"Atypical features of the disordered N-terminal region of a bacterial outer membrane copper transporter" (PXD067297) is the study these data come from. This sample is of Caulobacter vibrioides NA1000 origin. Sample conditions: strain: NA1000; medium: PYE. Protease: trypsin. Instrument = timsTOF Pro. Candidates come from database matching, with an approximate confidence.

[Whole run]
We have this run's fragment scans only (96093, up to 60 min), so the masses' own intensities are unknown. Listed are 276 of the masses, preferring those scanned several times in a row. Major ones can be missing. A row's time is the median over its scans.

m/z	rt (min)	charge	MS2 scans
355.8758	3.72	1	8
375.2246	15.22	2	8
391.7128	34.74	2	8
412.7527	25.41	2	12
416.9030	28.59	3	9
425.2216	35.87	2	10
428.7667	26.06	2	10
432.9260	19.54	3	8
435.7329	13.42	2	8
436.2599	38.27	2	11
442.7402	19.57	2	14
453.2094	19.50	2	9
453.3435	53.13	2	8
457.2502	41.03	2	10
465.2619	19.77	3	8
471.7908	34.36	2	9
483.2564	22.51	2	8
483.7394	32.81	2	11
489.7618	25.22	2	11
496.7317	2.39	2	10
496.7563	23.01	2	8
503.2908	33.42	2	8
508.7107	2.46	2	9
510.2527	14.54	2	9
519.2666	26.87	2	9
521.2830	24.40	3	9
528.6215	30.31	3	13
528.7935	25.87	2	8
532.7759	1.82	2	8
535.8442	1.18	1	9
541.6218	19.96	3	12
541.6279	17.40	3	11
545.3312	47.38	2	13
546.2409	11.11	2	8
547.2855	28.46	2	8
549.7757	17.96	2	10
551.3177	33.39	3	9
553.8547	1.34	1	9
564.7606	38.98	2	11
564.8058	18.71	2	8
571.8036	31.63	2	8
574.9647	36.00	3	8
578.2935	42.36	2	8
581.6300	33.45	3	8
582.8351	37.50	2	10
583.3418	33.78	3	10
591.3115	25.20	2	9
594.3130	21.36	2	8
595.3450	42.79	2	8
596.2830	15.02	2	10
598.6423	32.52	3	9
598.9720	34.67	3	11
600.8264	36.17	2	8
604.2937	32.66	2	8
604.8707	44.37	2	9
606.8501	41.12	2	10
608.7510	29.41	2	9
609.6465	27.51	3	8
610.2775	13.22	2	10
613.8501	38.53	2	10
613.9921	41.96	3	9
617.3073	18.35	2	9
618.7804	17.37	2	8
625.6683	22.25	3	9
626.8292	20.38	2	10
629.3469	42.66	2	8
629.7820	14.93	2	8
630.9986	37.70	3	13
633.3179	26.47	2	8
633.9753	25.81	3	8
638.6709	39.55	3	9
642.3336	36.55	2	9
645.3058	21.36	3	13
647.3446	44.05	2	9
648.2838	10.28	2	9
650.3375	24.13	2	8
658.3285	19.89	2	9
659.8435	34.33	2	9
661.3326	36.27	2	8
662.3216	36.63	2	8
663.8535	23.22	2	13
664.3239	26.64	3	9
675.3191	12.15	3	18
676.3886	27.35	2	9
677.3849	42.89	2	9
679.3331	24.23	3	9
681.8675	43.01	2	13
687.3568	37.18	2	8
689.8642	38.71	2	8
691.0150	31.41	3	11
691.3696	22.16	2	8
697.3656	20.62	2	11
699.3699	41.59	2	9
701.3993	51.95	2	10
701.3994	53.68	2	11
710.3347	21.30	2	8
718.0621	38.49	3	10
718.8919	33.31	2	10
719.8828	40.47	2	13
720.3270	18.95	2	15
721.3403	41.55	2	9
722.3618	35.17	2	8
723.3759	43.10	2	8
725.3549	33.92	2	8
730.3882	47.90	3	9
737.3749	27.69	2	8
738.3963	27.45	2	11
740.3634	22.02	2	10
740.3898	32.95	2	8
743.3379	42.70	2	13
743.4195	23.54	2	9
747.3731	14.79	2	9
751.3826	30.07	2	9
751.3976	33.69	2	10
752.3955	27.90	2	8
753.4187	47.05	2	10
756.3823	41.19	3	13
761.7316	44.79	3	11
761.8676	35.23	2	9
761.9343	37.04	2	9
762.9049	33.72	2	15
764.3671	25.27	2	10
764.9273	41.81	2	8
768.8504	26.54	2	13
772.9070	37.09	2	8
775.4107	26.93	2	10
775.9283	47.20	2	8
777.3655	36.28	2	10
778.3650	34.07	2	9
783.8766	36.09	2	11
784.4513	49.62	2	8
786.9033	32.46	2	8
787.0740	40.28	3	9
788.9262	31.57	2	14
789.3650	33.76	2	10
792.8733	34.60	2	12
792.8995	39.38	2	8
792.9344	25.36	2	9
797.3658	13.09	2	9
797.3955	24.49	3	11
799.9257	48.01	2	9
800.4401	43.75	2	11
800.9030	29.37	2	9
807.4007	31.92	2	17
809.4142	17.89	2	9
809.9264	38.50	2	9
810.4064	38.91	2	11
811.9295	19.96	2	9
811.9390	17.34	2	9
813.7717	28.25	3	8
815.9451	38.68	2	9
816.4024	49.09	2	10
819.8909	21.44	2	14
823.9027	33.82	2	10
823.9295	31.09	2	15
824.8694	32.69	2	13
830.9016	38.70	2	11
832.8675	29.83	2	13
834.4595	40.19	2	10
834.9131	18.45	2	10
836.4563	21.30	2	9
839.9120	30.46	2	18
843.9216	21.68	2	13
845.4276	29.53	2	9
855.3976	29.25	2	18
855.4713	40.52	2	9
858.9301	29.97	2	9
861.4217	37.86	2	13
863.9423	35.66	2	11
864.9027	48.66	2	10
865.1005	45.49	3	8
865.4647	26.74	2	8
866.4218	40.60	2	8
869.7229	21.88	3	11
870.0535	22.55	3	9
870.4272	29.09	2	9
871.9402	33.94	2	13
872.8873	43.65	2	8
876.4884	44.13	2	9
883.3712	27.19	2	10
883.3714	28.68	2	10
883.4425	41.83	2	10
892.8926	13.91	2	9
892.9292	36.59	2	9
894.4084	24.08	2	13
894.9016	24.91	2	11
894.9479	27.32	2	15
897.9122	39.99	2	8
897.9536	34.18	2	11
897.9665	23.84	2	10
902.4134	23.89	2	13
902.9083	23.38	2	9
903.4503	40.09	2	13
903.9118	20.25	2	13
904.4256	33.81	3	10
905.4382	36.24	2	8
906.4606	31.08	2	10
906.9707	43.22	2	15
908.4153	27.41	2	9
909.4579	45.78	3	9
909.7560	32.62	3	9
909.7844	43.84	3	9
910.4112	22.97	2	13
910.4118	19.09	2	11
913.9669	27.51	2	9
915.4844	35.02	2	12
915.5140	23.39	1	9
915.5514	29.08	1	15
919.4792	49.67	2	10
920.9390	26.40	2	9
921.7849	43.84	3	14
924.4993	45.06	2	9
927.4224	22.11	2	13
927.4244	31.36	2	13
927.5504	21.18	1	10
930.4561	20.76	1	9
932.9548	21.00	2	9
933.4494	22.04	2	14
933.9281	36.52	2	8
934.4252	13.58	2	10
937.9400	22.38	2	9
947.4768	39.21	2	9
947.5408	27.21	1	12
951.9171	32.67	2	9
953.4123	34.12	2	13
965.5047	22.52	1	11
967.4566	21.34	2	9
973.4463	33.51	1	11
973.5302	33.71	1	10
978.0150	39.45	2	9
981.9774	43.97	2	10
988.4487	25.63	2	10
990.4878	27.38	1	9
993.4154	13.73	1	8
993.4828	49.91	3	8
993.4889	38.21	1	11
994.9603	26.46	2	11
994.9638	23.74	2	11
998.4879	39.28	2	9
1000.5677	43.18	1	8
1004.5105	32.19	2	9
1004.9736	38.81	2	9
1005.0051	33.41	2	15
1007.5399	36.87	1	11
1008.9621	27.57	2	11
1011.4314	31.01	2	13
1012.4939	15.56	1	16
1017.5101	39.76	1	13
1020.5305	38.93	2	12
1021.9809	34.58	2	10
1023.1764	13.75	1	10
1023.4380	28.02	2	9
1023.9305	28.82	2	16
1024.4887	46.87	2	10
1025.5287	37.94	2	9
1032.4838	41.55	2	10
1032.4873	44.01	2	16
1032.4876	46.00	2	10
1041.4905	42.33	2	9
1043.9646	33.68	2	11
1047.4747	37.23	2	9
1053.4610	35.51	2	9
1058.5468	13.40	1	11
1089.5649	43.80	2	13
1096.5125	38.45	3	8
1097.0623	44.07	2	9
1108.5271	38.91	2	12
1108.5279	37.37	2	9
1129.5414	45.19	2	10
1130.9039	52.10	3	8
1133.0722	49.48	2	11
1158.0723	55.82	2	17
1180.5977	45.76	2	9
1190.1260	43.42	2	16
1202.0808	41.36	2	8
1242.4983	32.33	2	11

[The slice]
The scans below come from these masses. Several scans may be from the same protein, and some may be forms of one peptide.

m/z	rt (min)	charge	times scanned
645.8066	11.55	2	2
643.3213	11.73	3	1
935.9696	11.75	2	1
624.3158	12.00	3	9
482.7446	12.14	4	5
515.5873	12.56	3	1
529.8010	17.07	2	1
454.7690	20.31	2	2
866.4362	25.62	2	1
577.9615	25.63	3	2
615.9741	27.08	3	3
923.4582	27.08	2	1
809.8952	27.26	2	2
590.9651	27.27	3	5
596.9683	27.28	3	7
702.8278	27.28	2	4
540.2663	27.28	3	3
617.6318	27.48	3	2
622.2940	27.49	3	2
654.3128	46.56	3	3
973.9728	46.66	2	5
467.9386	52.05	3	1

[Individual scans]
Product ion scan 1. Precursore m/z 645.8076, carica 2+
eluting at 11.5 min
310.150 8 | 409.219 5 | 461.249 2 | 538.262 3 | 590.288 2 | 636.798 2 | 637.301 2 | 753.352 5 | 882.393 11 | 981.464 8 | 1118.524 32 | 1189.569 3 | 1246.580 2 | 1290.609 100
Candidates: {"TAHVEYETANR": "very strong"}
Protein: Elongation factor Tu (tufA, Q99QM0)
Peak identities:
310.150 8 <b3> | 409.219 5 <b4> | 461.249 2 <y4> | 538.262 3 <b5> | 590.288 2 <y5> | 636.798 2 <precursor-H2O 2+> | 637.301 2 <precursor-NH3 2+> | 753.352 5 <y6> | 882.393 11 <y7> | 981.464 8 <y8> | 1118.524 32 <y9> | 1189.569 3 <y10> | 1246.580 2 <none> | 1290.609 100 <precursor>

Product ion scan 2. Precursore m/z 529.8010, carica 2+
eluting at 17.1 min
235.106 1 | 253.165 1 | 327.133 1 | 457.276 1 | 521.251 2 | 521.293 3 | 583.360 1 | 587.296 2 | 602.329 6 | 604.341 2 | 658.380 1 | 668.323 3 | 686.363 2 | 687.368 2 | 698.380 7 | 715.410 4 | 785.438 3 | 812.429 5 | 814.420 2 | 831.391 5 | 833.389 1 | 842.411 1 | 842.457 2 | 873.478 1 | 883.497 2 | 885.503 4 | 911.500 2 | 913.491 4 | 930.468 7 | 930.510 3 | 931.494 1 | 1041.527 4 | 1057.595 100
Candidates: {"KGSALAAVEGR": "moderate"}
Protein: Elongation factor Tu (tufA, Q99QM0), if the peptide is right
Peak identities:
235.106 1 <none> | 253.165 1 <none> | 327.133 1 <none> | 457.276 1 <b5> | 521.251 2 <none> | 521.293 3 <precursor-NH3 2+> | 583.360 1 <none> | 587.296 2 <none> | 602.329 6 <y6> | 604.341 2 <none> | 658.380 1 <none> | 668.323 3 <none> | 686.363 2 <none> | 687.368 2 <none> | 698.380 7 <y7-NH3> | 715.410 4 <y7> | 785.438 3 <none> | 812.429 5 <none> | 814.420 2 <none> | 831.391 5 <none> | 833.389 1 <none> | 842.411 1 <none> | 842.457 2 <none> | 873.478 1 <y9> | 883.497 2 <none> | 885.503 4 <none> | 911.500 2 <none> | 913.491 4 <none> | 930.468 7 <none> | 930.510 3 <y10> | 931.494 1 <none> | 1041.527 4 <none> | 1057.595 100 <none>

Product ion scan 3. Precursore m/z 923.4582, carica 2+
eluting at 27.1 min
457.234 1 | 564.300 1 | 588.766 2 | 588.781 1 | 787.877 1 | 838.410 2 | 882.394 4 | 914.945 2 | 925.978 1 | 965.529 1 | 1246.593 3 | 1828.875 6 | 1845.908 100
Candidates: {"GITINTAH(+57.02)VEYETANR": "very weak"}
Protein: Elongation factor Tu (tufA, Q99QM0), if the peptide is right
Peak identities:
457.234 1 <none> | 564.300 1 <none> | 588.766 2 <none> | 588.781 1 <none> | 787.877 1 <y13 2+> | 838.410 2 <y14 2+> | 882.394 4 <y7> | 914.945 2 <precursor-NH3 2+> | 925.978 1 <none> | 965.529 1 <none> | 1246.593 3 <y10> | 1828.875 6 <none> | 1845.908 100 <precursor>

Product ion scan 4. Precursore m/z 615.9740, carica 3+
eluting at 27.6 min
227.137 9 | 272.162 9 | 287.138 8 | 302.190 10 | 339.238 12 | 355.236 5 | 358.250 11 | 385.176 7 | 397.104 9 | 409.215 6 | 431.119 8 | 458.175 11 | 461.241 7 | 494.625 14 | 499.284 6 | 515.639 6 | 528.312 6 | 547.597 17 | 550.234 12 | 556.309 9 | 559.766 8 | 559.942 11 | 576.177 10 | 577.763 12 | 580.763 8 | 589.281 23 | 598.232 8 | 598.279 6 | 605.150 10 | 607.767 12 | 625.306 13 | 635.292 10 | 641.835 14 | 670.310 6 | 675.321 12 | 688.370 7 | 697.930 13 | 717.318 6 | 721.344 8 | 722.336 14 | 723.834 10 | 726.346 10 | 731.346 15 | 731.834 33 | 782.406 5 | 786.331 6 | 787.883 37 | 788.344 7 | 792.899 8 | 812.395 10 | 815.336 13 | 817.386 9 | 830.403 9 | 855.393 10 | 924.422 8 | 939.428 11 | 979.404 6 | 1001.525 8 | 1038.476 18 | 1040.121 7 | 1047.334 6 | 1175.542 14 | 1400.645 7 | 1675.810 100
Candidates: {"GITINTAHVE(+57.02)YETANR": "weak", "GITINTAHVEYE(+57.02)TANR": "very weak"}
Protein: Elongation factor Tu (tufA, Q99QM0), if the peptide is right
Peak identities (first sequence):
227.137 9 <none> | 272.162 9 <b3> | 287.138 8 <y5-NH3 2+> | 302.190 10 <none> | 339.238 12 <none> | 355.236 5 <none> | 358.250 11 <none> | 385.176 7 <none> | 397.104 9 <none> | 409.215 6 <none> | 431.119 8 <none> | 458.175 11 <none> | 461.241 7 <y4> | 494.625 14 <none> | 499.284 6 <b5> | 515.639 6 <none> | 528.312 6 <none> | 547.597 17 <none> | 550.234 12 <none> | 556.309 9 <none> | 559.766 8 <none> | 559.942 11 <none> | 576.177 10 <none> | 577.763 12 <none> | 580.763 8 <none> | 589.281 23 <none> | 598.232 8 <none> | 598.279 6 <none> | 605.150 10 <none> | 607.767 12 <none> | 625.306 13 <none> | 635.292 10 <none> | 641.835 14 <none> | 670.310 6 <none> | 675.321 12 <none> | 688.370 7 <none> | 697.930 13 <none> | 717.318 6 <none> | 721.344 8 <none> | 722.336 14 <y12-H2O 2+> | 723.834 10 <none> | 726.346 10 <none> | 731.346 15 <y12 2+> | 731.834 33 <none> | 782.406 5 <none> | 786.331 6 <none> | 787.883 37 <y13 2+> | 788.344 7 <none> | 792.899 8 <none> | 812.395 10 <none> | 815.336 13 <none> | 817.386 9 <none> | 830.403 9 <none> | 855.393 10 <none> | 924.422 8 <none> | 939.428 11 <y7> | 979.404 6 <none> | 1001.525 8 <none> | 1038.476 18 <y8> | 1040.121 7 <none> | 1047.334 6 <none> | 1175.542 14 <y9> | 1400.645 7 <none> | 1675.810 100 <y14>

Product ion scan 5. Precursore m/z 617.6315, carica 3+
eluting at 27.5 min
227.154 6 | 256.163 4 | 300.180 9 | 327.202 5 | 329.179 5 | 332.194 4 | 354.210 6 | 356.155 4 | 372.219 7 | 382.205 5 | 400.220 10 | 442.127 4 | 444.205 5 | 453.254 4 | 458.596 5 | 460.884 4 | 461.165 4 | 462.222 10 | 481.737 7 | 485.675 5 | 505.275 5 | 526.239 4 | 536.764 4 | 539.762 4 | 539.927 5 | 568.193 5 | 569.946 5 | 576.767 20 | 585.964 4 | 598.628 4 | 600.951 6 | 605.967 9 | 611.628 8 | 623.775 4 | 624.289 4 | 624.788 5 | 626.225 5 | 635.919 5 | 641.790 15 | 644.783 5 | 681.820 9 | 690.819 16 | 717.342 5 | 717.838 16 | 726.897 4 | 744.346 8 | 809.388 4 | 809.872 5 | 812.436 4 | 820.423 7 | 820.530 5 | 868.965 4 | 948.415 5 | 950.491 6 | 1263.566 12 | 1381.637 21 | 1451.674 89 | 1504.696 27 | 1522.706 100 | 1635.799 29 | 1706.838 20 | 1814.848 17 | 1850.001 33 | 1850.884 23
Candidates: {"GSALAAVEGRDPQIGEEK, carrying an aluminium ion in place of three protons (+23.958 Da) at an undetermined site": "weak"}
Protein: Elongation factor Tu (tufA, Q99QM0), if the peptide is right
Peak identities:
227.154 6 <none> | 256.163 4 <none> | 300.180 9 <none> | 327.202 5 <int ALAA> | 329.179 5 <b4> | 332.194 4 <none> | 354.210 6 <none> | 356.155 4 <none> | 372.219 7 <none> | 382.205 5 <b5-H2O> | 400.220 10 <b5> | 442.127 4 <none> | 444.205 5 <y4-H2O> | 453.254 4 <b6-H2O> | 458.596 5 <none> | 460.884 4 <none> | 461.165 4 <none> | 462.222 10 <y4> | 481.737 7 <none> | 485.675 5 <none> | 505.275 5 <none> | 526.239 4 <b11 2+> | 536.764 4 <none> | 539.762 4 <none> | 539.927 5 <none> | 568.193 5 <none> | 569.946 5 <none> | 576.767 20 <y10 2+> | 585.964 4 <none> | 598.628 4 <y17 3+> | 600.951 6 <none> | 605.967 9 <none> | 611.628 8 <precursor-H2O 3+> | 623.775 4 <none> | 624.289 4 <none> | 624.788 5 <none> | 626.225 5 <none> | 635.919 5 <none> | 641.790 15 <none> | 644.783 5 <none> | 681.820 9 <y12-H2O 2+> | 690.819 16 <y12 2+> | 717.342 5 <y13-H2O 2+> | 717.838 16 <y13-NH3 2+> | 726.897 4 <none> | 744.346 8 <none> | 809.388 4 <y15-H2O 2+> | 809.872 5 <y15-NH3 2+> | 812.436 4 <none> | 820.423 7 <none> | 820.530 5 <none> | 868.965 4 <none> | 948.415 5 <none> | 950.491 6 <none> | 1263.566 12 <y11-H2O> | 1381.637 21 <none> | 1451.674 89 <y13> | 1504.696 27 <y14-H2O> | 1522.706 100 <y14> | 1635.799 29 <y15> | 1706.838 20 <y16> | 1814.848 17 <none> | 1850.001 33 <none> | 1850.884 23 <precursor>

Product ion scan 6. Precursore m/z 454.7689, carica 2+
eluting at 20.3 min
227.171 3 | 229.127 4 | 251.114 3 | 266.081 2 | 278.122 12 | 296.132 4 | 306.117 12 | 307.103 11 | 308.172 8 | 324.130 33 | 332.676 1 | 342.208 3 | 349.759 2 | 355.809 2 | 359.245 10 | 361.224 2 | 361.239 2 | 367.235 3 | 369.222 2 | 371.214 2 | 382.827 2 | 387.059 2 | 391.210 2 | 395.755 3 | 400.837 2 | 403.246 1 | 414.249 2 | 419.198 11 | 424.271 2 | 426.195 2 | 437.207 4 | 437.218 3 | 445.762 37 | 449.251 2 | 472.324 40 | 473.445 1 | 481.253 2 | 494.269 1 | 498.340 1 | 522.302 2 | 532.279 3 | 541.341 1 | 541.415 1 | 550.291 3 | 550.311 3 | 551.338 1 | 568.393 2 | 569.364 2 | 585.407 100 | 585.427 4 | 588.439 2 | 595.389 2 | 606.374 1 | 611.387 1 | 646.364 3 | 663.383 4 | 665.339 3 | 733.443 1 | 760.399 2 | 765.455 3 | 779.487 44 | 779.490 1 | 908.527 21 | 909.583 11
Candidates: {"EH(+57.02)ILLAR": "moderate"}
Protein: Elongation factor Tu (tufA, Q99QM0), if the peptide is right
Peak identities:
227.171 3 <none> | 229.127 4 <y2-NH3> | 251.114 3 <none> | 266.081 2 <none> | 278.122 12 <none> | 296.132 4 <a2> | 306.117 12 <b2-H2O> | 307.103 11 <none> | 308.172 8 <int H(+57.02)I> | 324.130 33 <b2> | 332.676 1 <none> | 342.208 3 <y3-NH3> | 349.759 2 <none> | 355.809 2 <none> | 359.245 10 <y3> | 361.224 2 <none> | 361.239 2 <none> | 367.235 3 <none> | 369.222 2 <none> | 371.214 2 <none> | 382.827 2 <none> | 387.059 2 <none> | 391.210 2 <none> | 395.755 3 <none> | 400.837 2 <none> | 403.246 1 <none> | 414.249 2 <none> | 419.198 11 <b3-H2O> | 424.271 2 <none> | 426.195 2 <none> | 437.207 4 <none> | 437.218 3 <b3> | 445.762 37 <precursor-H2O 2+> | 449.251 2 <none> | 472.324 40 <y4> | 473.445 1 <none> | 481.253 2 <none> | 494.269 1 <none> | 498.340 1 <none> | 522.302 2 <a4> | 532.279 3 <b4-H2O> | 541.341 1 <none> | 541.415 1 <none> | 550.291 3 <b4> | 550.311 3 <none> | 551.338 1 <none> | 568.393 2 <none> | 569.364 2 <none> | 585.407 100 <y5> | 585.427 4 <none> | 588.439 2 <none> | 595.389 2 <none> | 606.374 1 <none> | 611.387 1 <none> | 646.364 3 <none> | 663.383 4 <b5> | 665.339 3 <none> | 733.443 1 <none> | 760.399 2 <none> | 765.455 3 <none> | 779.487 44 <none> | 779.490 1 <y6> | 908.527 21 <precursor> | 909.583 11 <none>

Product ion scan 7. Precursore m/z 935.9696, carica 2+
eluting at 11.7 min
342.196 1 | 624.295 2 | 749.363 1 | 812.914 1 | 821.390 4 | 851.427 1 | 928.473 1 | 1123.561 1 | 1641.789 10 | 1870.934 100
Candidates: {"TKPHC(+57.02)NIGTIGHVDHGK": "strong"}
Protein: Elongation factor Tu (tufA, Q99QM0)
Peak identities:
342.196 1 <none> | 624.295 2 <b5> | 749.363 1 <y7> | 812.914 1 <none> | 821.390 4 <y15 2+> | 851.427 1 <b7> | 928.473 1 <none> | 1123.561 1 <none> | 1641.789 10 <y15> | 1870.934 100 <precursor>

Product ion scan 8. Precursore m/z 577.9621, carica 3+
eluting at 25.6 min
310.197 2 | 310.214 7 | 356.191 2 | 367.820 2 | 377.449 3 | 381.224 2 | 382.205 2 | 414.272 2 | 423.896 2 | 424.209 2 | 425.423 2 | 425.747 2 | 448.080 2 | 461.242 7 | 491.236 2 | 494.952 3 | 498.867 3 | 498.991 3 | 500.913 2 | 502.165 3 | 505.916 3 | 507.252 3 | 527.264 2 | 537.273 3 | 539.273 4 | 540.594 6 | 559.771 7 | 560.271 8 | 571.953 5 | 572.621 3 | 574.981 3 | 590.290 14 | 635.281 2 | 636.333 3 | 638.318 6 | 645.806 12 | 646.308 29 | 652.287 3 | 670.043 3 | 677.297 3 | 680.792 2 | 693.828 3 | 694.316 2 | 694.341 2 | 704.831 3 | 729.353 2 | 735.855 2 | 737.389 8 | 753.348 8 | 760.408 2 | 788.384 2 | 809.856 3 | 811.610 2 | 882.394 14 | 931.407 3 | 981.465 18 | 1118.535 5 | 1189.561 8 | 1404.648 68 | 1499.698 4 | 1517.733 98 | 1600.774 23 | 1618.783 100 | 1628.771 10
Relative to scan 1, the neutral mass is about 441.26 Da heavier. Recurring here: that scan's y4, y5, y6, y7, y8, y9 and y10.
Candidates: {"ITINTAHVEYETANR": "very strong"}
Protein: Elongation factor Tu (tufA, Q99QM0)
Peak identities:
310.197 2 <none> | 310.214 7 <b3-H2O> | 356.191 2 <none> | 367.820 2 <none> | 377.449 3 <none> | 381.224 2 <none> | 382.205 2 <none> | 414.272 2 <none> | 423.896 2 <none> | 424.209 2 <none> | 425.423 2 <none> | 425.747 2 <b8 2+> | 448.080 2 <none> | 461.242 7 <y4> | 491.236 2 <y8 2+> | 494.952 3 <none> | 498.867 3 <none> | 498.991 3 <none> | 500.913 2 <none> | 502.165 3 <none> | 505.916 3 <none> | 507.252 3 <none> | 527.264 2 <none> | 537.273 3 <none> | 539.273 4 <none> | 540.594 6 <none> | 559.771 7 <y9 2+> | 560.271 8 <y9 2+ 13C> | 571.953 5 <precursor-H2O 3+> | 572.621 3 <none> | 574.981 3 <none> | 590.290 14 <y5> | 635.281 2 <none> | 636.333 3 <none> | 638.318 6 <none> | 645.806 12 <y11 2+> | 646.308 29 <none> | 652.287 3 <none> | 670.043 3 <none> | 677.297 3 <none> | 680.792 2 <none> | 693.828 3 <y12-H2O 2+> | 694.316 2 <y12-NH3 2+> | 694.341 2 <none> | 704.831 3 <none> | 729.353 2 <none> | 735.855 2 <none> | 737.389 8 <none> | 753.348 8 <y6> | 760.408 2 <none> | 788.384 2 <none> | 809.856 3 <none> | 811.610 2 <none> | 882.394 14 <y7> | 931.407 3 <none> | 981.465 18 <y8> | 1118.535 5 <y9> | 1189.561 8 <y10> | 1404.648 68 <y12> | 1499.698 4 <none> | 1517.733 98 <y13> | 1600.774 23 <y14-H2O> | 1618.783 100 <y14> | 1628.771 10 <none>

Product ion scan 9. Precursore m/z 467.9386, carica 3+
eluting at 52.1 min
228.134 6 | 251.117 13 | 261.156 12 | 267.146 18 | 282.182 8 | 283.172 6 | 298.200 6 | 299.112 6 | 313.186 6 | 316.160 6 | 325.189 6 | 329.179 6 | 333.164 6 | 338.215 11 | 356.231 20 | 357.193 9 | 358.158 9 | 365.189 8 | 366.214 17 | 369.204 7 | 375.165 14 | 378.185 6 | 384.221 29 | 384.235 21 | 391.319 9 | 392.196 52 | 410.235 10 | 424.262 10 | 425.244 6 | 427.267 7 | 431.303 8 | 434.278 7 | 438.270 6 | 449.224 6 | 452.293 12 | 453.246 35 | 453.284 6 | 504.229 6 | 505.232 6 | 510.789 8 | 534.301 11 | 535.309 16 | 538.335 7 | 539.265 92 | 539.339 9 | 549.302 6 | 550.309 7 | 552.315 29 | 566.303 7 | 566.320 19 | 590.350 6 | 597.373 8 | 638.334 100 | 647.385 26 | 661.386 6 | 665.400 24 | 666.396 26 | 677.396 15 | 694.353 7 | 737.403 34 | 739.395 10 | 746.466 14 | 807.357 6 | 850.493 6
Candidates: {"QVGVPALVVFMNK": "strong"}
Protein: Elongation factor Tu (tufA, Q99QM0)
Peak identities:
228.134 6 <b2> | 251.117 13 <none> | 261.156 12 <y2> | 267.146 18 <b3-H2O> | 282.182 8 <int PAL> | 283.172 6 <none> | 298.200 6 <none> | 299.112 6 <none> | 313.186 6 <none> | 316.160 6 <none> | 325.189 6 <int GVPA> | 329.179 6 <none> | 333.164 6 <none> | 338.215 11 <none> | 356.231 20 <a4> | 357.193 9 <none> | 358.158 9 <none> | 365.189 8 <none> | 366.214 17 <b4-H2O> | 369.204 7 <y6 2+> | 375.165 14 <none> | 378.185 6 <int VFM> | 384.221 29 <b4> | 384.235 21 <none> | 391.319 9 <none> | 392.196 52 <y3> | 410.235 10 <none> | 424.262 10 <none> | 425.244 6 <none> | 427.267 7 <none> | 431.303 8 <none> | 434.278 7 <none> | 438.270 6 <none> | 449.224 6 <none> | 452.293 12 <none> | 453.246 35 <none> | 453.284 6 <none> | 504.229 6 <none> | 505.232 6 <none> | 510.789 8 <none> | 534.301 11 <b6-H2O> | 535.309 16 <none> | 538.335 7 <none> | 539.265 92 <y4> | 539.339 9 <none> | 549.302 6 <none> | 550.309 7 <none> | 552.315 29 <b6> | 566.303 7 <none> | 566.320 19 <none> | 590.350 6 <none> | 597.373 8 <none> | 638.334 100 <y5> | 647.385 26 <b7-H2O> | 661.386 6 <none> | 665.400 24 <b7> | 666.396 26 <none> | 677.396 15 <none> | 694.353 7 <none> | 737.403 34 <y6> | 739.395 10 <none> | 746.466 14 <none> | 807.357 6 <none> | 850.493 6 <y7>

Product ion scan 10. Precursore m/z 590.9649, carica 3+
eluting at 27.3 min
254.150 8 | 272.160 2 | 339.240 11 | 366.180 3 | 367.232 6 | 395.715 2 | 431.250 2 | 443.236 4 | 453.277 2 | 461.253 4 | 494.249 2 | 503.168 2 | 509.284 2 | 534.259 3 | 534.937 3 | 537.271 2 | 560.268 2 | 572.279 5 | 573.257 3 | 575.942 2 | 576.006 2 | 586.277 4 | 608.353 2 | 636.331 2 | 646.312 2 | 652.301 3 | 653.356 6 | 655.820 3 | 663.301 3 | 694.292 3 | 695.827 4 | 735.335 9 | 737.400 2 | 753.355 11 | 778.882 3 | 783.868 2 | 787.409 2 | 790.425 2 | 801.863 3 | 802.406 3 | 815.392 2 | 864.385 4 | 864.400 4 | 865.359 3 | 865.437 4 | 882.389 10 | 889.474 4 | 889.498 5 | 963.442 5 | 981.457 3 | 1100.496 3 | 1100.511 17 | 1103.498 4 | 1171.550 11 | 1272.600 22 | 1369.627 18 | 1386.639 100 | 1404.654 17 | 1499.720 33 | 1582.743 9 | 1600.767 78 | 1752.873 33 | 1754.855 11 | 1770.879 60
Candidates: no reliable match

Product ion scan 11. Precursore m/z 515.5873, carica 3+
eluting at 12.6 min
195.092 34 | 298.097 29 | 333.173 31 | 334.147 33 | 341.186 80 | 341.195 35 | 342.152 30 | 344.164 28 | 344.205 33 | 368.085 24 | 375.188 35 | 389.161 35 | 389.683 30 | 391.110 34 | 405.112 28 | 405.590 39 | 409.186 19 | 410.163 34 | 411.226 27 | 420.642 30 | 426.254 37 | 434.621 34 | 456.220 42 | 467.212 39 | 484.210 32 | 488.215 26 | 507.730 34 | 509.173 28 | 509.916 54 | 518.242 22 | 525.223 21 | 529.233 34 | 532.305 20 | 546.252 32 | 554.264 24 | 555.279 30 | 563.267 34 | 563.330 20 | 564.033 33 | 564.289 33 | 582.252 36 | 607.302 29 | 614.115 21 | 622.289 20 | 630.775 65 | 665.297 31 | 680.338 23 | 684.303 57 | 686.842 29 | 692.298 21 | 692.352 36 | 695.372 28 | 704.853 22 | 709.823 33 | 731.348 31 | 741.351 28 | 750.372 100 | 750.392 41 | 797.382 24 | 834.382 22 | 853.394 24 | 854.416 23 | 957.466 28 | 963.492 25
Candidates: {"HC(+57.02)NIGTIGHVDHGK": "very strong"}
Protein: Elongation factor Tu (tufA, Q99QM0)
Peak identities:
195.092 34 <none> | 298.097 29 <b2> | 333.173 31 <none> | 334.147 33 <none> | 341.186 80 <none> | 341.195 35 <y3> | 342.152 30 <b6 2+> | 344.164 28 <none> | 344.205 33 <none> | 368.085 24 <none> | 375.188 35 <y7 2+> | 389.161 35 <none> | 389.683 30 <b7-H2O 2+> | 391.110 34 <none> | 405.112 28 <none> | 405.590 39 <none> | 409.186 19 <int GHVD> | 410.163 34 <none> | 411.226 27 <none> | 420.642 30 <none> | 426.254 37 <none> | 434.621 34 <none> | 456.220 42 <y4> | 467.212 39 <none> | 484.210 32 <none> | 488.215 26 <none> | 507.730 34 <none> | 509.173 28 <none> | 509.916 54 <precursor-NH3 3+> | 518.242 22 <none> | 525.223 21 <b4> | 529.233 34 <none> | 532.305 20 <none> | 546.252 32 <none> | 554.264 24 <none> | 555.279 30 <y5> | 563.267 34 <none> | 563.330 20 <none> | 564.033 33 <none> | 564.289 33 <none> | 582.252 36 <b5> | 607.302 29 <none> | 614.115 21 <none> | 622.289 20 <none> | 630.775 65 <none> | 665.297 31 <none> | 680.338 23 <none> | 684.303 57 <none> | 686.842 29 <none> | 692.298 21 <none> | 692.352 36 <y6> | 695.372 28 <none> | 704.853 22 <none> | 709.823 33 <none> | 731.348 31 <y7-H2O> | 741.351 28 <none> | 750.372 100 <none> | 750.392 41 <none> | 797.382 24 <none> | 834.382 22 <none> | 853.394 24 <b8> | 854.416 23 <none> | 957.466 28 <none> | 963.492 25 <y9>

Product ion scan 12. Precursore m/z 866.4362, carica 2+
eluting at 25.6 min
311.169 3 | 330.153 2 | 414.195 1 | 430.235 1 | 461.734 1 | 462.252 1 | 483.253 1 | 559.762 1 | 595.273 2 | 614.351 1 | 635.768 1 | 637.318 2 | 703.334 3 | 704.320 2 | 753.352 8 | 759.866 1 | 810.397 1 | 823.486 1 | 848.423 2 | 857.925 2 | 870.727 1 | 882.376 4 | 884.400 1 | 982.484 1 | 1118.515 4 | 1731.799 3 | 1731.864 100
Same neutral mass as scan 8, in a different charge state and at about the same time. The peaks in common include scan 8's y6, y7, y9 and y9 2+.
Candidates: {"ITINTAHVEYETANR": "weak"}
Protein: Elongation factor Tu (tufA, Q99QM0), if the peptide is right
Peak identities:
311.169 3 <none> | 330.153 2 <none> | 414.195 1 <none> | 430.235 1 <none> | 461.734 1 <none> | 462.252 1 <none> | 483.253 1 <none> | 559.762 1 <y9 2+> | 595.273 2 <y10 2+> | 614.351 1 <b6> | 635.768 1 <none> | 637.318 2 <none> | 703.334 3 <none> | 704.320 2 <none> | 753.352 8 <y6> | 759.866 1 <none> | 810.397 1 <none> | 823.486 1 <none> | 848.423 2 <none> | 857.925 2 <precursor-NH3 2+> | 870.727 1 <none> | 882.376 4 <y7> | 884.400 1 <none> | 982.484 1 <none> | 1118.515 4 <y9> | 1731.799 3 <none> | 1731.864 100 <precursor>

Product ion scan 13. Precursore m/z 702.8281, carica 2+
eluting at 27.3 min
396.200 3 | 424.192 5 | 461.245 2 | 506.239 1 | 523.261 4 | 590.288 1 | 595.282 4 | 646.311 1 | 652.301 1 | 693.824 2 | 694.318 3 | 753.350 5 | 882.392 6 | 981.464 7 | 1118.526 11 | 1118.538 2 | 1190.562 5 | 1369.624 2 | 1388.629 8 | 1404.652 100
Against scan 1, the neutral mass is about 114.04 Da heavier. Shared peaks include that scan's y4, y5, y6, y7, y8 and y9. Moved by the same mass: that scan's b3 to 424.192 (b4 here), b4 to 523.261 (b5 here), b5 to 652.301 (b6 here).
Candidates: {"NTAHVEYETANR": "very strong"}
Protein: Elongation factor Tu (tufA, Q99QM0)
Peak identities:
396.200 3 <a4> | 424.192 5 <b4> | 461.245 2 <y4> | 506.239 1 <b5-NH3> | 523.261 4 <b5> | 590.288 1 <y5> | 595.282 4 <y10 2+> | 646.311 1 <none> | 652.301 1 <b6> | 693.824 2 <precursor-H2O 2+> | 694.318 3 <precursor-NH3 2+> | 753.350 5 <y6> | 882.392 6 <y7> | 981.464 7 <y8> | 1118.526 11 <y9> | 1118.538 2 <none> | 1190.562 5 <none> | 1369.624 2 <none> | 1388.629 8 <none> | 1404.652 100 <precursor>

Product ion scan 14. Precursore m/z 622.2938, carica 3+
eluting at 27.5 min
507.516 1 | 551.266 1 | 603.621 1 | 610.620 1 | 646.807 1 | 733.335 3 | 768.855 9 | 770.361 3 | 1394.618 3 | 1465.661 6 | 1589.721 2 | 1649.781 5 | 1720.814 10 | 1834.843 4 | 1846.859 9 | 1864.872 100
Candidates: {"GSALAAVEGRDPQIGEEK and a calcium ion in place of two protons (+37.947 Da), position not fixed by the fragments": "weak"}
Protein: Elongation factor Tu (tufA, Q99QM0), if the peptide is right
Peak identities:
507.516 1 <none> | 551.266 1 <none> | 603.621 1 <none> | 610.620 1 <none> | 646.807 1 <none> | 733.335 3 <y13 2+> | 768.855 9 <y14 2+> | 770.361 3 <none> | 1394.618 3 <y12> | 1465.661 6 <y13> | 1589.721 2 <b16> | 1649.781 5 <y15> | 1720.814 10 <y16> | 1834.843 4 <none> | 1846.859 9 <none> | 1864.872 100 <precursor>

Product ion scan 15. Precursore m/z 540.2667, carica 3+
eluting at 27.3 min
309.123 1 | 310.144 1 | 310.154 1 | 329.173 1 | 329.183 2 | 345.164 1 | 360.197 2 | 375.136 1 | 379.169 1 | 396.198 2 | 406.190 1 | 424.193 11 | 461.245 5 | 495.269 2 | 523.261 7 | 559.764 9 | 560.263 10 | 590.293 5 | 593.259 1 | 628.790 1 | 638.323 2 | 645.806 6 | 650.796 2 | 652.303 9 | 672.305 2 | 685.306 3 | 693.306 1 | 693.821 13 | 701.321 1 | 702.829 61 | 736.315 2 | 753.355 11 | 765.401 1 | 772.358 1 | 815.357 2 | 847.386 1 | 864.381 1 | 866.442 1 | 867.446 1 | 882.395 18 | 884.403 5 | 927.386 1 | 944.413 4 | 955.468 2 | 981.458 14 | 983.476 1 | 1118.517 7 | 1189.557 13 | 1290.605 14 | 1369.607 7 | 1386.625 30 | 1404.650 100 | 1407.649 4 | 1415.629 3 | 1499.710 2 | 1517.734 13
Relative to scan 8, the neutral mass is about 113.09 Da lighter. Shared peaks include that scan's y7, y8, y9, y9 2+, y10, y11 2+, y12 and y13.
Candidates: {"TINTAHVEYETANR": "very strong"}
Protein: Elongation factor Tu (tufA, Q99QM0)
Peak identities:
309.123 1 <none> | 310.144 1 <none> | 310.154 1 <none> | 329.173 1 <none> | 329.183 2 <b3> | 345.164 1 <none> | 360.197 2 <y3> | 375.136 1 <none> | 379.169 1 <none> | 396.198 2 <none> | 406.190 1 <none> | 424.193 11 <int NTAH> | 461.245 5 <y4> | 495.269 2 <none> | 523.261 7 <none> | 559.764 9 <y9 2+> | 560.263 10 <y9 2+ 13C> | 590.293 5 <y5> | 593.259 1 <none> | 628.790 1 <none> | 638.323 2 <b6> | 645.806 6 <y11 2+> | 650.796 2 <none> | 652.303 9 <none> | 672.305 2 <none> | 685.306 3 <none> | 693.306 1 <none> | 693.821 13 <y12-H2O 2+> | 701.321 1 <none> | 702.829 61 <y12 2+> | 736.315 2 <none> | 753.355 11 <y6> | 765.401 1 <none> | 772.358 1 <none> | 815.357 2 <none> | 847.386 1 <none> | 864.381 1 <y7-H2O> | 866.442 1 <b8> | 867.446 1 <none> | 882.395 18 <y7> | 884.403 5 <none> | 927.386 1 <none> | 944.413 4 <none> | 955.468 2 <none> | 981.458 14 <y8> | 983.476 1 <none> | 1118.517 7 <y9> | 1189.557 13 <y10> | 1290.605 14 <y11> | 1369.607 7 <none> | 1386.625 30 <y12-H2O> | 1404.650 100 <y12> | 1407.649 4 <none> | 1415.629 3 <none> | 1499.710 2 <y13-H2O> | 1517.734 13 <y13>

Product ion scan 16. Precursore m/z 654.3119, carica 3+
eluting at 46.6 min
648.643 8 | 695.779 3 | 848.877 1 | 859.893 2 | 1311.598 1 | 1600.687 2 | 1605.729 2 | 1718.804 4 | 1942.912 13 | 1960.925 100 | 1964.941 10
Candidates: no confident match

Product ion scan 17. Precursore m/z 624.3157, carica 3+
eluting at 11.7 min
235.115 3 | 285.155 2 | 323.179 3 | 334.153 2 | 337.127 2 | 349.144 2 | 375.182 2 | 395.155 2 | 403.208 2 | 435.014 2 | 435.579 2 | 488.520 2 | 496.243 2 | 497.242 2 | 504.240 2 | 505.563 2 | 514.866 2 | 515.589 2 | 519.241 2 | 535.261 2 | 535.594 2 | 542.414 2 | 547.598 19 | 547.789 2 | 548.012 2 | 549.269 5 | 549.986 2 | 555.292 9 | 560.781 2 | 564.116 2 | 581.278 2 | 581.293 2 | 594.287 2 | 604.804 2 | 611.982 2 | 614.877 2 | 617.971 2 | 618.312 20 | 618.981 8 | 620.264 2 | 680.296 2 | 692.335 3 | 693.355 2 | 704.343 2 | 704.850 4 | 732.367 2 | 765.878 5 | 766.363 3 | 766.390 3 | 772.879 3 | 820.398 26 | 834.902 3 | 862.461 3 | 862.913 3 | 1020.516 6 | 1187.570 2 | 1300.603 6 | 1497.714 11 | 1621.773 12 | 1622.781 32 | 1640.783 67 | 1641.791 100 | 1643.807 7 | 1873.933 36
Compared with scan 11, the neutral mass is about 326.19 Da heavier. Recurring here: scan 11's y5, y6 and y7 2+.
Candidates: {"TKPHC(+57.02)NIGTIGHVDHGK": "very strong"}
Protein: Elongation factor Tu (tufA, Q99QM0)
Peak identities:
235.115 3 <none> | 285.155 2 <int NIG> | 323.179 3 <none> | 334.153 2 <none> | 337.127 2 <none> | 349.144 2 <none> | 375.182 2 <y7 2+> | 395.155 2 <none> | 403.208 2 <none> | 435.014 2 <none> | 435.579 2 <none> | 488.520 2 <none> | 496.243 2 <b9-H2O 2+> | 497.242 2 <none> | 504.240 2 <none> | 505.563 2 <none> | 514.866 2 <none> | 515.589 2 <none> | 519.241 2 <none> | 535.261 2 <none> | 535.594 2 <none> | 542.414 2 <none> | 547.598 19 <none> | 547.789 2 <none> | 548.012 2 <none> | 549.269 5 <none> | 549.986 2 <none> | 555.292 9 <y5> | 560.781 2 <none> | 564.116 2 <none> | 581.278 2 <none> | 581.293 2 <b11-H2O 2+> | 594.287 2 <none> | 604.804 2 <none> | 611.982 2 <none> | 614.877 2 <none> | 617.971 2 <none> | 618.312 20 <precursor-H2O 3+> | 618.981 8 <none> | 620.264 2 <none> | 680.296 2 <none> | 692.335 3 <y6> | 693.355 2 <none> | 704.343 2 <y13 2+> | 704.850 4 <none> | 732.367 2 <none> | 765.878 5 <b14 2+> | 766.363 3 <none> | 766.390 3 <none> | 772.879 3 <y14 2+> | 820.398 26 <none> | 834.902 3 <none> | 862.461 3 <y8> | 862.913 3 <b16 2+> | 1020.516 6 <y10> | 1187.570 2 <none> | 1300.603 6 <none> | 1497.714 11 <none> | 1621.773 12 <none> | 1622.781 32 <none> | 1640.783 67 <none> | 1641.791 100 <y15> | 1643.807 7 <none> | 1873.933 36 <none>

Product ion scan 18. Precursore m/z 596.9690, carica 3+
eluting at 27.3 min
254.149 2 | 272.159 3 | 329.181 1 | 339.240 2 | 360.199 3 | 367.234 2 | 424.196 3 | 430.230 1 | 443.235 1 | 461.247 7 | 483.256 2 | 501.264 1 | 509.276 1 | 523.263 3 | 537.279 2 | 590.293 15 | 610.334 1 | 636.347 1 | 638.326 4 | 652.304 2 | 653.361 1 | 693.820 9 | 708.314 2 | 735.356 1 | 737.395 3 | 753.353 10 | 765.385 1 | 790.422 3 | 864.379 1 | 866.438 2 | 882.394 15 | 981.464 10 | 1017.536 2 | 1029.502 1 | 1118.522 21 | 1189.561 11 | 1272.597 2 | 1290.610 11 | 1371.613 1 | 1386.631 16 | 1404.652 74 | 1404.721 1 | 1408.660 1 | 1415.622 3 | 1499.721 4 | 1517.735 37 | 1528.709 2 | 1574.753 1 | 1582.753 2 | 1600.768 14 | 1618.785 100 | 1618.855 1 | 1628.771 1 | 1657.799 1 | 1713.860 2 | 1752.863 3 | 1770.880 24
Compared with scan 8, this peptide measures about 57.02 Da heavier. The peaks in common include scan 8's y6, y7, y8, y9, y10, y12, y13 and y14.
Candidates: {"GITINTAHVEYETANR": "very strong"}
Protein: Elongation factor Tu (tufA, Q99QM0)
Peak identities:
254.149 2 <b3-H2O> | 272.159 3 <b3> | 329.181 1 <int TIN> | 339.240 2 <none> | 360.199 3 <y3> | 367.234 2 <b4-H2O> | 424.196 3 <int NTAH> | 430.230 1 <int TINT> | 443.235 1 <y4-H2O> | 461.247 7 <y4> | 483.256 2 <none> | 501.264 1 <none> | 509.276 1 <none> | 523.263 3 <none> | 537.279 2 <none> | 590.293 15 <y5> | 610.334 1 <none> | 636.347 1 <none> | 638.326 4 <none> | 652.304 2 <none> | 653.361 1 <b7-H2O> | 693.820 9 <y12-H2O 2+> | 708.314 2 <none> | 735.356 1 <none> | 737.395 3 <none> | 753.353 10 <y6> | 765.385 1 <none> | 790.422 3 <b8-H2O> | 864.379 1 <y7-H2O> | 866.438 2 <y15 2+> | 882.394 15 <y7> | 981.464 10 <y8> | 1017.536 2 <none> | 1029.502 1 <none> | 1118.522 21 <y9> | 1189.561 11 <y10> | 1272.597 2 <y11-H2O> | 1290.610 11 <y11> | 1371.613 1 <none> | 1386.631 16 <y12-H2O> | 1404.652 74 <y12> | 1404.721 1 <none> | 1408.660 1 <none> | 1415.622 3 <none> | 1499.721 4 <y13-H2O> | 1517.735 37 <y13> | 1528.709 2 <none> | 1574.753 1 <none> | 1582.753 2 <none> | 1600.768 14 <y14-H2O> | 1618.785 100 <y14> | 1618.855 1 <none> | 1628.771 1 <none> | 1657.799 1 <none> | 1713.860 2 <y15-H2O> | 1752.863 3 <none> | 1770.880 24 <none>

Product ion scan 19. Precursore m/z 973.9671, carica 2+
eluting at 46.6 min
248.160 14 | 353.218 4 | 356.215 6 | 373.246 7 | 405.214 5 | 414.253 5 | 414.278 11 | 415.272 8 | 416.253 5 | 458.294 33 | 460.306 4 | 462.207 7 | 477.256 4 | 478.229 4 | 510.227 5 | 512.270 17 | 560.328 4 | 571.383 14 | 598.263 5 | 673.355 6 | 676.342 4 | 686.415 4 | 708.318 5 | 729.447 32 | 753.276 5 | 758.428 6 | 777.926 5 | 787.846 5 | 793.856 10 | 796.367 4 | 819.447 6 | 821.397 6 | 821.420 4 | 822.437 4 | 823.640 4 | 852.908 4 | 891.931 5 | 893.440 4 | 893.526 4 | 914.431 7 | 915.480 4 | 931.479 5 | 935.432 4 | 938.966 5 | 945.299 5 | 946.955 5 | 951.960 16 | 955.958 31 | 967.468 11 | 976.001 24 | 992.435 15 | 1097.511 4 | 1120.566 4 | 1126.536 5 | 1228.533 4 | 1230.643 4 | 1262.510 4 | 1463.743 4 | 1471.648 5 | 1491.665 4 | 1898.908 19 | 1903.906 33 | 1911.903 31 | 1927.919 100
Candidates: {"ELLSSYQFPGDDIPITK + an aluminium ion in place of three protons (+23.958 Da) (site open)": "weak"}
Protein: Elongation factor Tu (tufA, Q99QM0), if the peptide is right
Peak identities:
248.160 14 <y2> | 353.218 4 <none> | 356.215 6 <b3> | 373.246 7 <none> | 405.214 5 <none> | 414.253 5 <none> | 414.278 11 <none> | 415.272 8 <none> | 416.253 5 <none> | 458.294 33 <y4> | 460.306 4 <none> | 462.207 7 <none> | 477.256 4 <none> | 478.229 4 <none> | 510.227 5 <none> | 512.270 17 <b5-H2O> | 560.328 4 <none> | 571.383 14 <y5> | 598.263 5 <none> | 673.355 6 <none> | 676.342 4 <none> | 686.415 4 <y6> | 708.318 5 <none> | 729.447 32 <none> | 753.276 5 <none> | 758.428 6 <none> | 777.926 5 <none> | 787.846 5 <y14-NH3 2+> | 793.856 10 <none> | 796.367 4 <y14 2+> | 819.447 6 <none> | 821.397 6 <b7> | 821.420 4 <none> | 822.437 4 <none> | 823.640 4 <none> | 852.908 4 <y15 2+> | 891.931 5 <none> | 893.440 4 <none> | 893.526 4 <none> | 914.431 7 <none> | 915.480 4 <none> | 931.479 5 <none> | 935.432 4 <none> | 938.966 5 <none> | 945.299 5 <none> | 946.955 5 <none> | 951.960 16 <none> | 955.958 31 <none> | 967.468 11 <none> | 976.001 24 <none> | 992.435 15 <none> | 1097.511 4 <none> | 1120.566 4 <none> | 1126.536 5 <y10> | 1228.533 4 <none> | 1230.643 4 <none> | 1262.510 4 <none> | 1463.743 4 <none> | 1471.648 5 <b13-H2O> | 1491.665 4 <none> | 1898.908 19 <none> | 1903.906 33 <none> | 1911.903 31 <none> | 1927.919 100 <none>

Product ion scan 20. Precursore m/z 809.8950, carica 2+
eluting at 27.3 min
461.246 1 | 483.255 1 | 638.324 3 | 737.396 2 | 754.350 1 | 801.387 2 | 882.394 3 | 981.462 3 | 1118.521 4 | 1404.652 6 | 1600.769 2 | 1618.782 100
Same neutral mass as scan 15, in a different charge state and at about the same time. The peaks in common include that scan's b6, y4, y7, y8, y9 and y12.
Candidates: {"TINTAHVEYETANR": "strong"}
Protein: Elongation factor Tu (tufA, Q99QM0)
Peak identities:
461.246 1 <y4> | 483.255 1 <b5-H2O> | 638.324 3 <b6> | 737.396 2 <b7> | 754.350 1 <none> | 801.387 2 <precursor-NH3 2+> | 882.394 3 <y7> | 981.462 3 <y8> | 1118.521 4 <y9> | 1404.652 6 <y12> | 1600.769 2 <none> | 1618.782 100 <precursor>

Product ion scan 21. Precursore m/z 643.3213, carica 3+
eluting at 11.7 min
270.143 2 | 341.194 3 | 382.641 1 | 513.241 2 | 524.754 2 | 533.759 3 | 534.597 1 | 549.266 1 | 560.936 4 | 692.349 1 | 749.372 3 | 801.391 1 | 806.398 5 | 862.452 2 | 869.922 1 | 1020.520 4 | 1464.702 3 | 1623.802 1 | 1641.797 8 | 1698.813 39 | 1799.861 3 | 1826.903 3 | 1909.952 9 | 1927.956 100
Candidates: {"TK(+57.02)PHC(+57.02)NIGTIGHVDHGK": "weak", "TKPH(+57.02)C(+57.02)NIGTIGHVDHGK": "very weak", "(+57.02)-TKPHC(+57.02)NIGTIGHVDHGK": "very weak"}
Protein: Elongation factor Tu (tufA, Q99QM0), if the peptide is right
Peak identities (first sequence):
270.143 2 <b2-NH3> | 341.194 3 <y3> | 382.641 1 <none> | 513.241 2 <none> | 524.754 2 <b9-H2O 2+> | 533.759 3 <b9 2+> | 534.597 1 <none> | 549.266 1 <none> | 560.936 4 <none> | 692.349 1 <y6> | 749.372 3 <y7> | 801.391 1 <none> | 806.398 5 <none> | 862.452 2 <y8> | 869.922 1 <none> | 1020.520 4 <y10> | 1464.702 3 <none> | 1623.802 1 <y15-H2O> | 1641.797 8 <y15> | 1698.813 39 <none> | 1799.861 3 <none> | 1826.903 3 <y16> | 1909.952 9 <none> | 1927.956 100 <precursor>

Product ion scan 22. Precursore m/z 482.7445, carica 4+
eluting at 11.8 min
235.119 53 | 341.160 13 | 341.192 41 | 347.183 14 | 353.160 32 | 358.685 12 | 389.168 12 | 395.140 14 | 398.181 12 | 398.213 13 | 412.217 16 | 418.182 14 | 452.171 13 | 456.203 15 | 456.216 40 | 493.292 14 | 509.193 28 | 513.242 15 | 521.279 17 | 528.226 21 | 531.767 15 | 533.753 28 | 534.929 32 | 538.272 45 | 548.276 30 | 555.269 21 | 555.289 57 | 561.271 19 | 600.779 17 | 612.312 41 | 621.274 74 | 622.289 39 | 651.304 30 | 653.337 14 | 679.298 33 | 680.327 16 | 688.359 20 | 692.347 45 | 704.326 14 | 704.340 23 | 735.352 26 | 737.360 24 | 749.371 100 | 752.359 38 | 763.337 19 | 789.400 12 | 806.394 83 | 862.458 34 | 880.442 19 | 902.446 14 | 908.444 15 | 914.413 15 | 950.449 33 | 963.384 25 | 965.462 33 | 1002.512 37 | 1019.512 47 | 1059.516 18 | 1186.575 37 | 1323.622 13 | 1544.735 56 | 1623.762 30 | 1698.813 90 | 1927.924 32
Candidates: {"TK(+57.02)PHC(+57.02)NIGTIGHVDHGK": "weak", "TKPH(+57.02)C(+57.02)NIGTIGHVDHGK": "very weak", "(+57.02)-TKPHC(+57.02)NIGTIGHVDHGK": "very weak"}
Protein: Elongation factor Tu (tufA, Q99QM0), if the peptide is right
Peak identities (first sequence):
235.119 53 <none> | 341.160 13 <b5 2+> | 341.192 41 <y3> | 347.183 14 <none> | 353.160 32 <none> | 358.685 12 <none> | 389.168 12 <none> | 395.140 14 <none> | 398.181 12 <b6 2+> | 398.213 13 <none> | 412.217 16 <none> | 418.182 14 <none> | 452.171 13 <none> | 456.203 15 <none> | 456.216 40 <y4> | 493.292 14 <none> | 509.193 28 <int PHC(+57.02)N> | 513.242 15 <none> | 521.279 17 <b4> | 528.226 21 <none> | 531.767 15 <none> | 533.753 28 <b9 2+> | 534.929 32 <none> | 538.272 45 <none> | 548.276 30 <none> | 555.269 21 <none> | 555.289 57 <y5> | 561.271 19 <none> | 600.779 17 <none> | 612.312 41 <none> | 621.274 74 <none> | 622.289 39 <none> | 651.304 30 <none> | 653.337 14 <none> | 679.298 33 <int PHC(+57.02)NIG> | 680.327 16 <none> | 688.359 20 <none> | 692.347 45 <y6> | 704.326 14 <none> | 704.340 23 <y13 2+> | 735.352 26 <none> | 737.360 24 <none> | 749.371 100 <y7> | 752.359 38 <none> | 763.337 19 <none> | 789.400 12 <none> | 806.394 83 <none> | 862.458 34 <y8> | 880.442 19 <a7> | 902.446 14 <none> | 908.444 15 <b7> | 914.413 15 <none> | 950.449 33 <none> | 963.384 25 <none> | 965.462 33 <b8> | 1002.512 37 <y10-H2O> | 1019.512 47 <none> | 1059.516 18 <none> | 1186.575 37 <none> | 1323.622 13 <none> | 1544.735 56 <y14> | 1623.762 30 <y15-H2O> | 1698.813 90 <none> | 1927.924 32 <none>

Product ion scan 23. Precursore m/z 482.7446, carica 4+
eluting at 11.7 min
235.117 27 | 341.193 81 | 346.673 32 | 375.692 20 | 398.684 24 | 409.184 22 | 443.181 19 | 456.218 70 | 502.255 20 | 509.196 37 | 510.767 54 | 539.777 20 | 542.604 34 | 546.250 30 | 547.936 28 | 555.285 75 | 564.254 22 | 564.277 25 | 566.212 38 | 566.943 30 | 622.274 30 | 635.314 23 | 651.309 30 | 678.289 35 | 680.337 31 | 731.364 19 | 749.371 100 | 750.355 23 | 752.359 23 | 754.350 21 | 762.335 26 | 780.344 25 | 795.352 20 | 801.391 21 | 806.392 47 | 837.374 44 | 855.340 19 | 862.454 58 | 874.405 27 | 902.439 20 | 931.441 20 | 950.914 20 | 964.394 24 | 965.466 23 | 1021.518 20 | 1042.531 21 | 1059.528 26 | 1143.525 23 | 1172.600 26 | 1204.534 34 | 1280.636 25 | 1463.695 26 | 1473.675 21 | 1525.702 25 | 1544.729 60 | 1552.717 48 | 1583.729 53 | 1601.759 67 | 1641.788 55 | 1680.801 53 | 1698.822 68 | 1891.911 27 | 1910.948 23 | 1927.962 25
Candidates: {"TK(+57.02)PHC(+57.02)NIGTIGHVDHGK": "very weak", "TKPH(+57.02)C(+57.02)NIGTIGHVDHGK": "very weak"}
Protein: Elongation factor Tu (tufA, Q99QM0), if the peptide is right
Peak identities (first sequence):
235.117 27 <none> | 341.193 81 <y3> | 346.673 32 <y6 2+> | 375.692 20 <none> | 398.684 24 <none> | 409.184 22 <int GHVD> | 443.181 19 <none> | 456.218 70 <y4> | 502.255 20 <y10-NH3 2+> | 509.196 37 <none> | 510.767 54 <y10 2+> | 539.777 20 <none> | 542.604 34 <none> | 546.250 30 <none> | 547.936 28 <y15 3+> | 555.285 75 <y5> | 564.254 22 <none> | 564.277 25 <none> | 566.212 38 <none> | 566.943 30 <none> | 622.274 30 <int PHC(+57.02)NI> | 635.314 23 <none> | 651.309 30 <none> | 678.289 35 <none> | 680.337 31 <none> | 731.364 19 <y7-H2O> | 749.371 100 <y7> | 750.355 23 <none> | 752.359 23 <none> | 754.350 21 <none> | 762.335 26 <none> | 780.344 25 <none> | 795.352 20 <b6> | 801.391 21 <none> | 806.392 47 <none> | 837.374 44 <none> | 855.340 19 <none> | 862.454 58 <y8> | 874.405 27 <none> | 902.439 20 <none> | 931.441 20 <none> | 950.914 20 <none> | 964.394 24 <none> | 965.466 23 <b8> | 1021.518 20 <none> | 1042.531 21 <none> | 1059.528 26 <none> | 1143.525 23 <none> | 1172.600 26 <none> | 1204.534 34 <none> | 1280.636 25 <none> | 1463.695 26 <none> | 1473.675 21 <none> | 1525.702 25 <none> | 1544.729 60 <y14> | 1552.717 48 <none> | 1583.729 53 <none> | 1601.759 67 <none> | 1641.788 55 <y15> | 1680.801 53 <none> | 1698.822 68 <none> | 1891.911 27 <none> | 1910.948 23 <none> | 1927.962 25 <precursor>

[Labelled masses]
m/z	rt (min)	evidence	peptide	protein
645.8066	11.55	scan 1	TAHVEYETANR	tufA
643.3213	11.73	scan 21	TK(+57.02)PHC(+57.02)NIGTIGHVDHGK (only a guess)	tufA, if the peptide is right
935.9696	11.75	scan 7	TKPHC(+57.02)NIGTIGHVDHGK	tufA
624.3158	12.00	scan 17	TKPHC(+57.02)NIGTIGHVDHGK	tufA
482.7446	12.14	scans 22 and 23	TK(+57.02)PHC(+57.02)NIGTIGHVDHGK (only a guess)	tufA, if the peptide is right
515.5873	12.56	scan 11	HC(+57.02)NIGTIGHVDHGK	tufA
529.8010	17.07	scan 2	KGSALAAVEGR (uncertain)	tufA, if the peptide is right
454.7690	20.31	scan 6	EH(+57.02)ILLAR (uncertain)	tufA, if the peptide is right
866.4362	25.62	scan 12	ITINTAHVEYETANR (uncertain)	tufA, if the peptide is right
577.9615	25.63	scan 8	ITINTAHVEYETANR	tufA
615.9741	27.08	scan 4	GITINTAHVE(+57.02)YETANR (only a guess)	tufA, if the peptide is right
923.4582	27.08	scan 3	GITINTAH(+57.02)VEYETANR (only a guess)	tufA, if the peptide is right
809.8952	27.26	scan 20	TINTAHVEYETANR	tufA
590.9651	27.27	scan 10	unassigned	-
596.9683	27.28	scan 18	GITINTAHVEYETANR	tufA
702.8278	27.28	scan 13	NTAHVEYETANR	tufA
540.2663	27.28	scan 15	TINTAHVEYETANR	tufA
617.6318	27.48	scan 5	GSALAAVEGRDPQIGEEK plus an aluminium ion in place of three protons (+23.958 Da), site not determined (only a guess)	tufA, if the peptide is right
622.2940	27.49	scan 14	GSALAAVEGRDPQIGEEK with a calcium ion in place of two protons (+37.947 Da) (unlocalised) (only a guess)	tufA, if the peptide is right
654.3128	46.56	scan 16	unassigned	-
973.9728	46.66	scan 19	ELLSSYQFPGDDIPITK with an aluminium ion in place of three protons (+23.958 Da) (unlocalised) (only a guess)	tufA, if the peptide is right
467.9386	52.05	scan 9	QVGVPALVVFMNK	tufA

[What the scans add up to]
- Scans 1, 7, 8, 9, 11, 13, 15, 17, 18 and 20: 8 peptides of Elongation factor Tu (tufA, Q99QM0). These scans cover residues 9-25, 60-75 and 125-137 of its 396 residues. Scans 2, 3, 4, 5, 6, 12, 14, 19, 21, 22 and 23 may belong here too.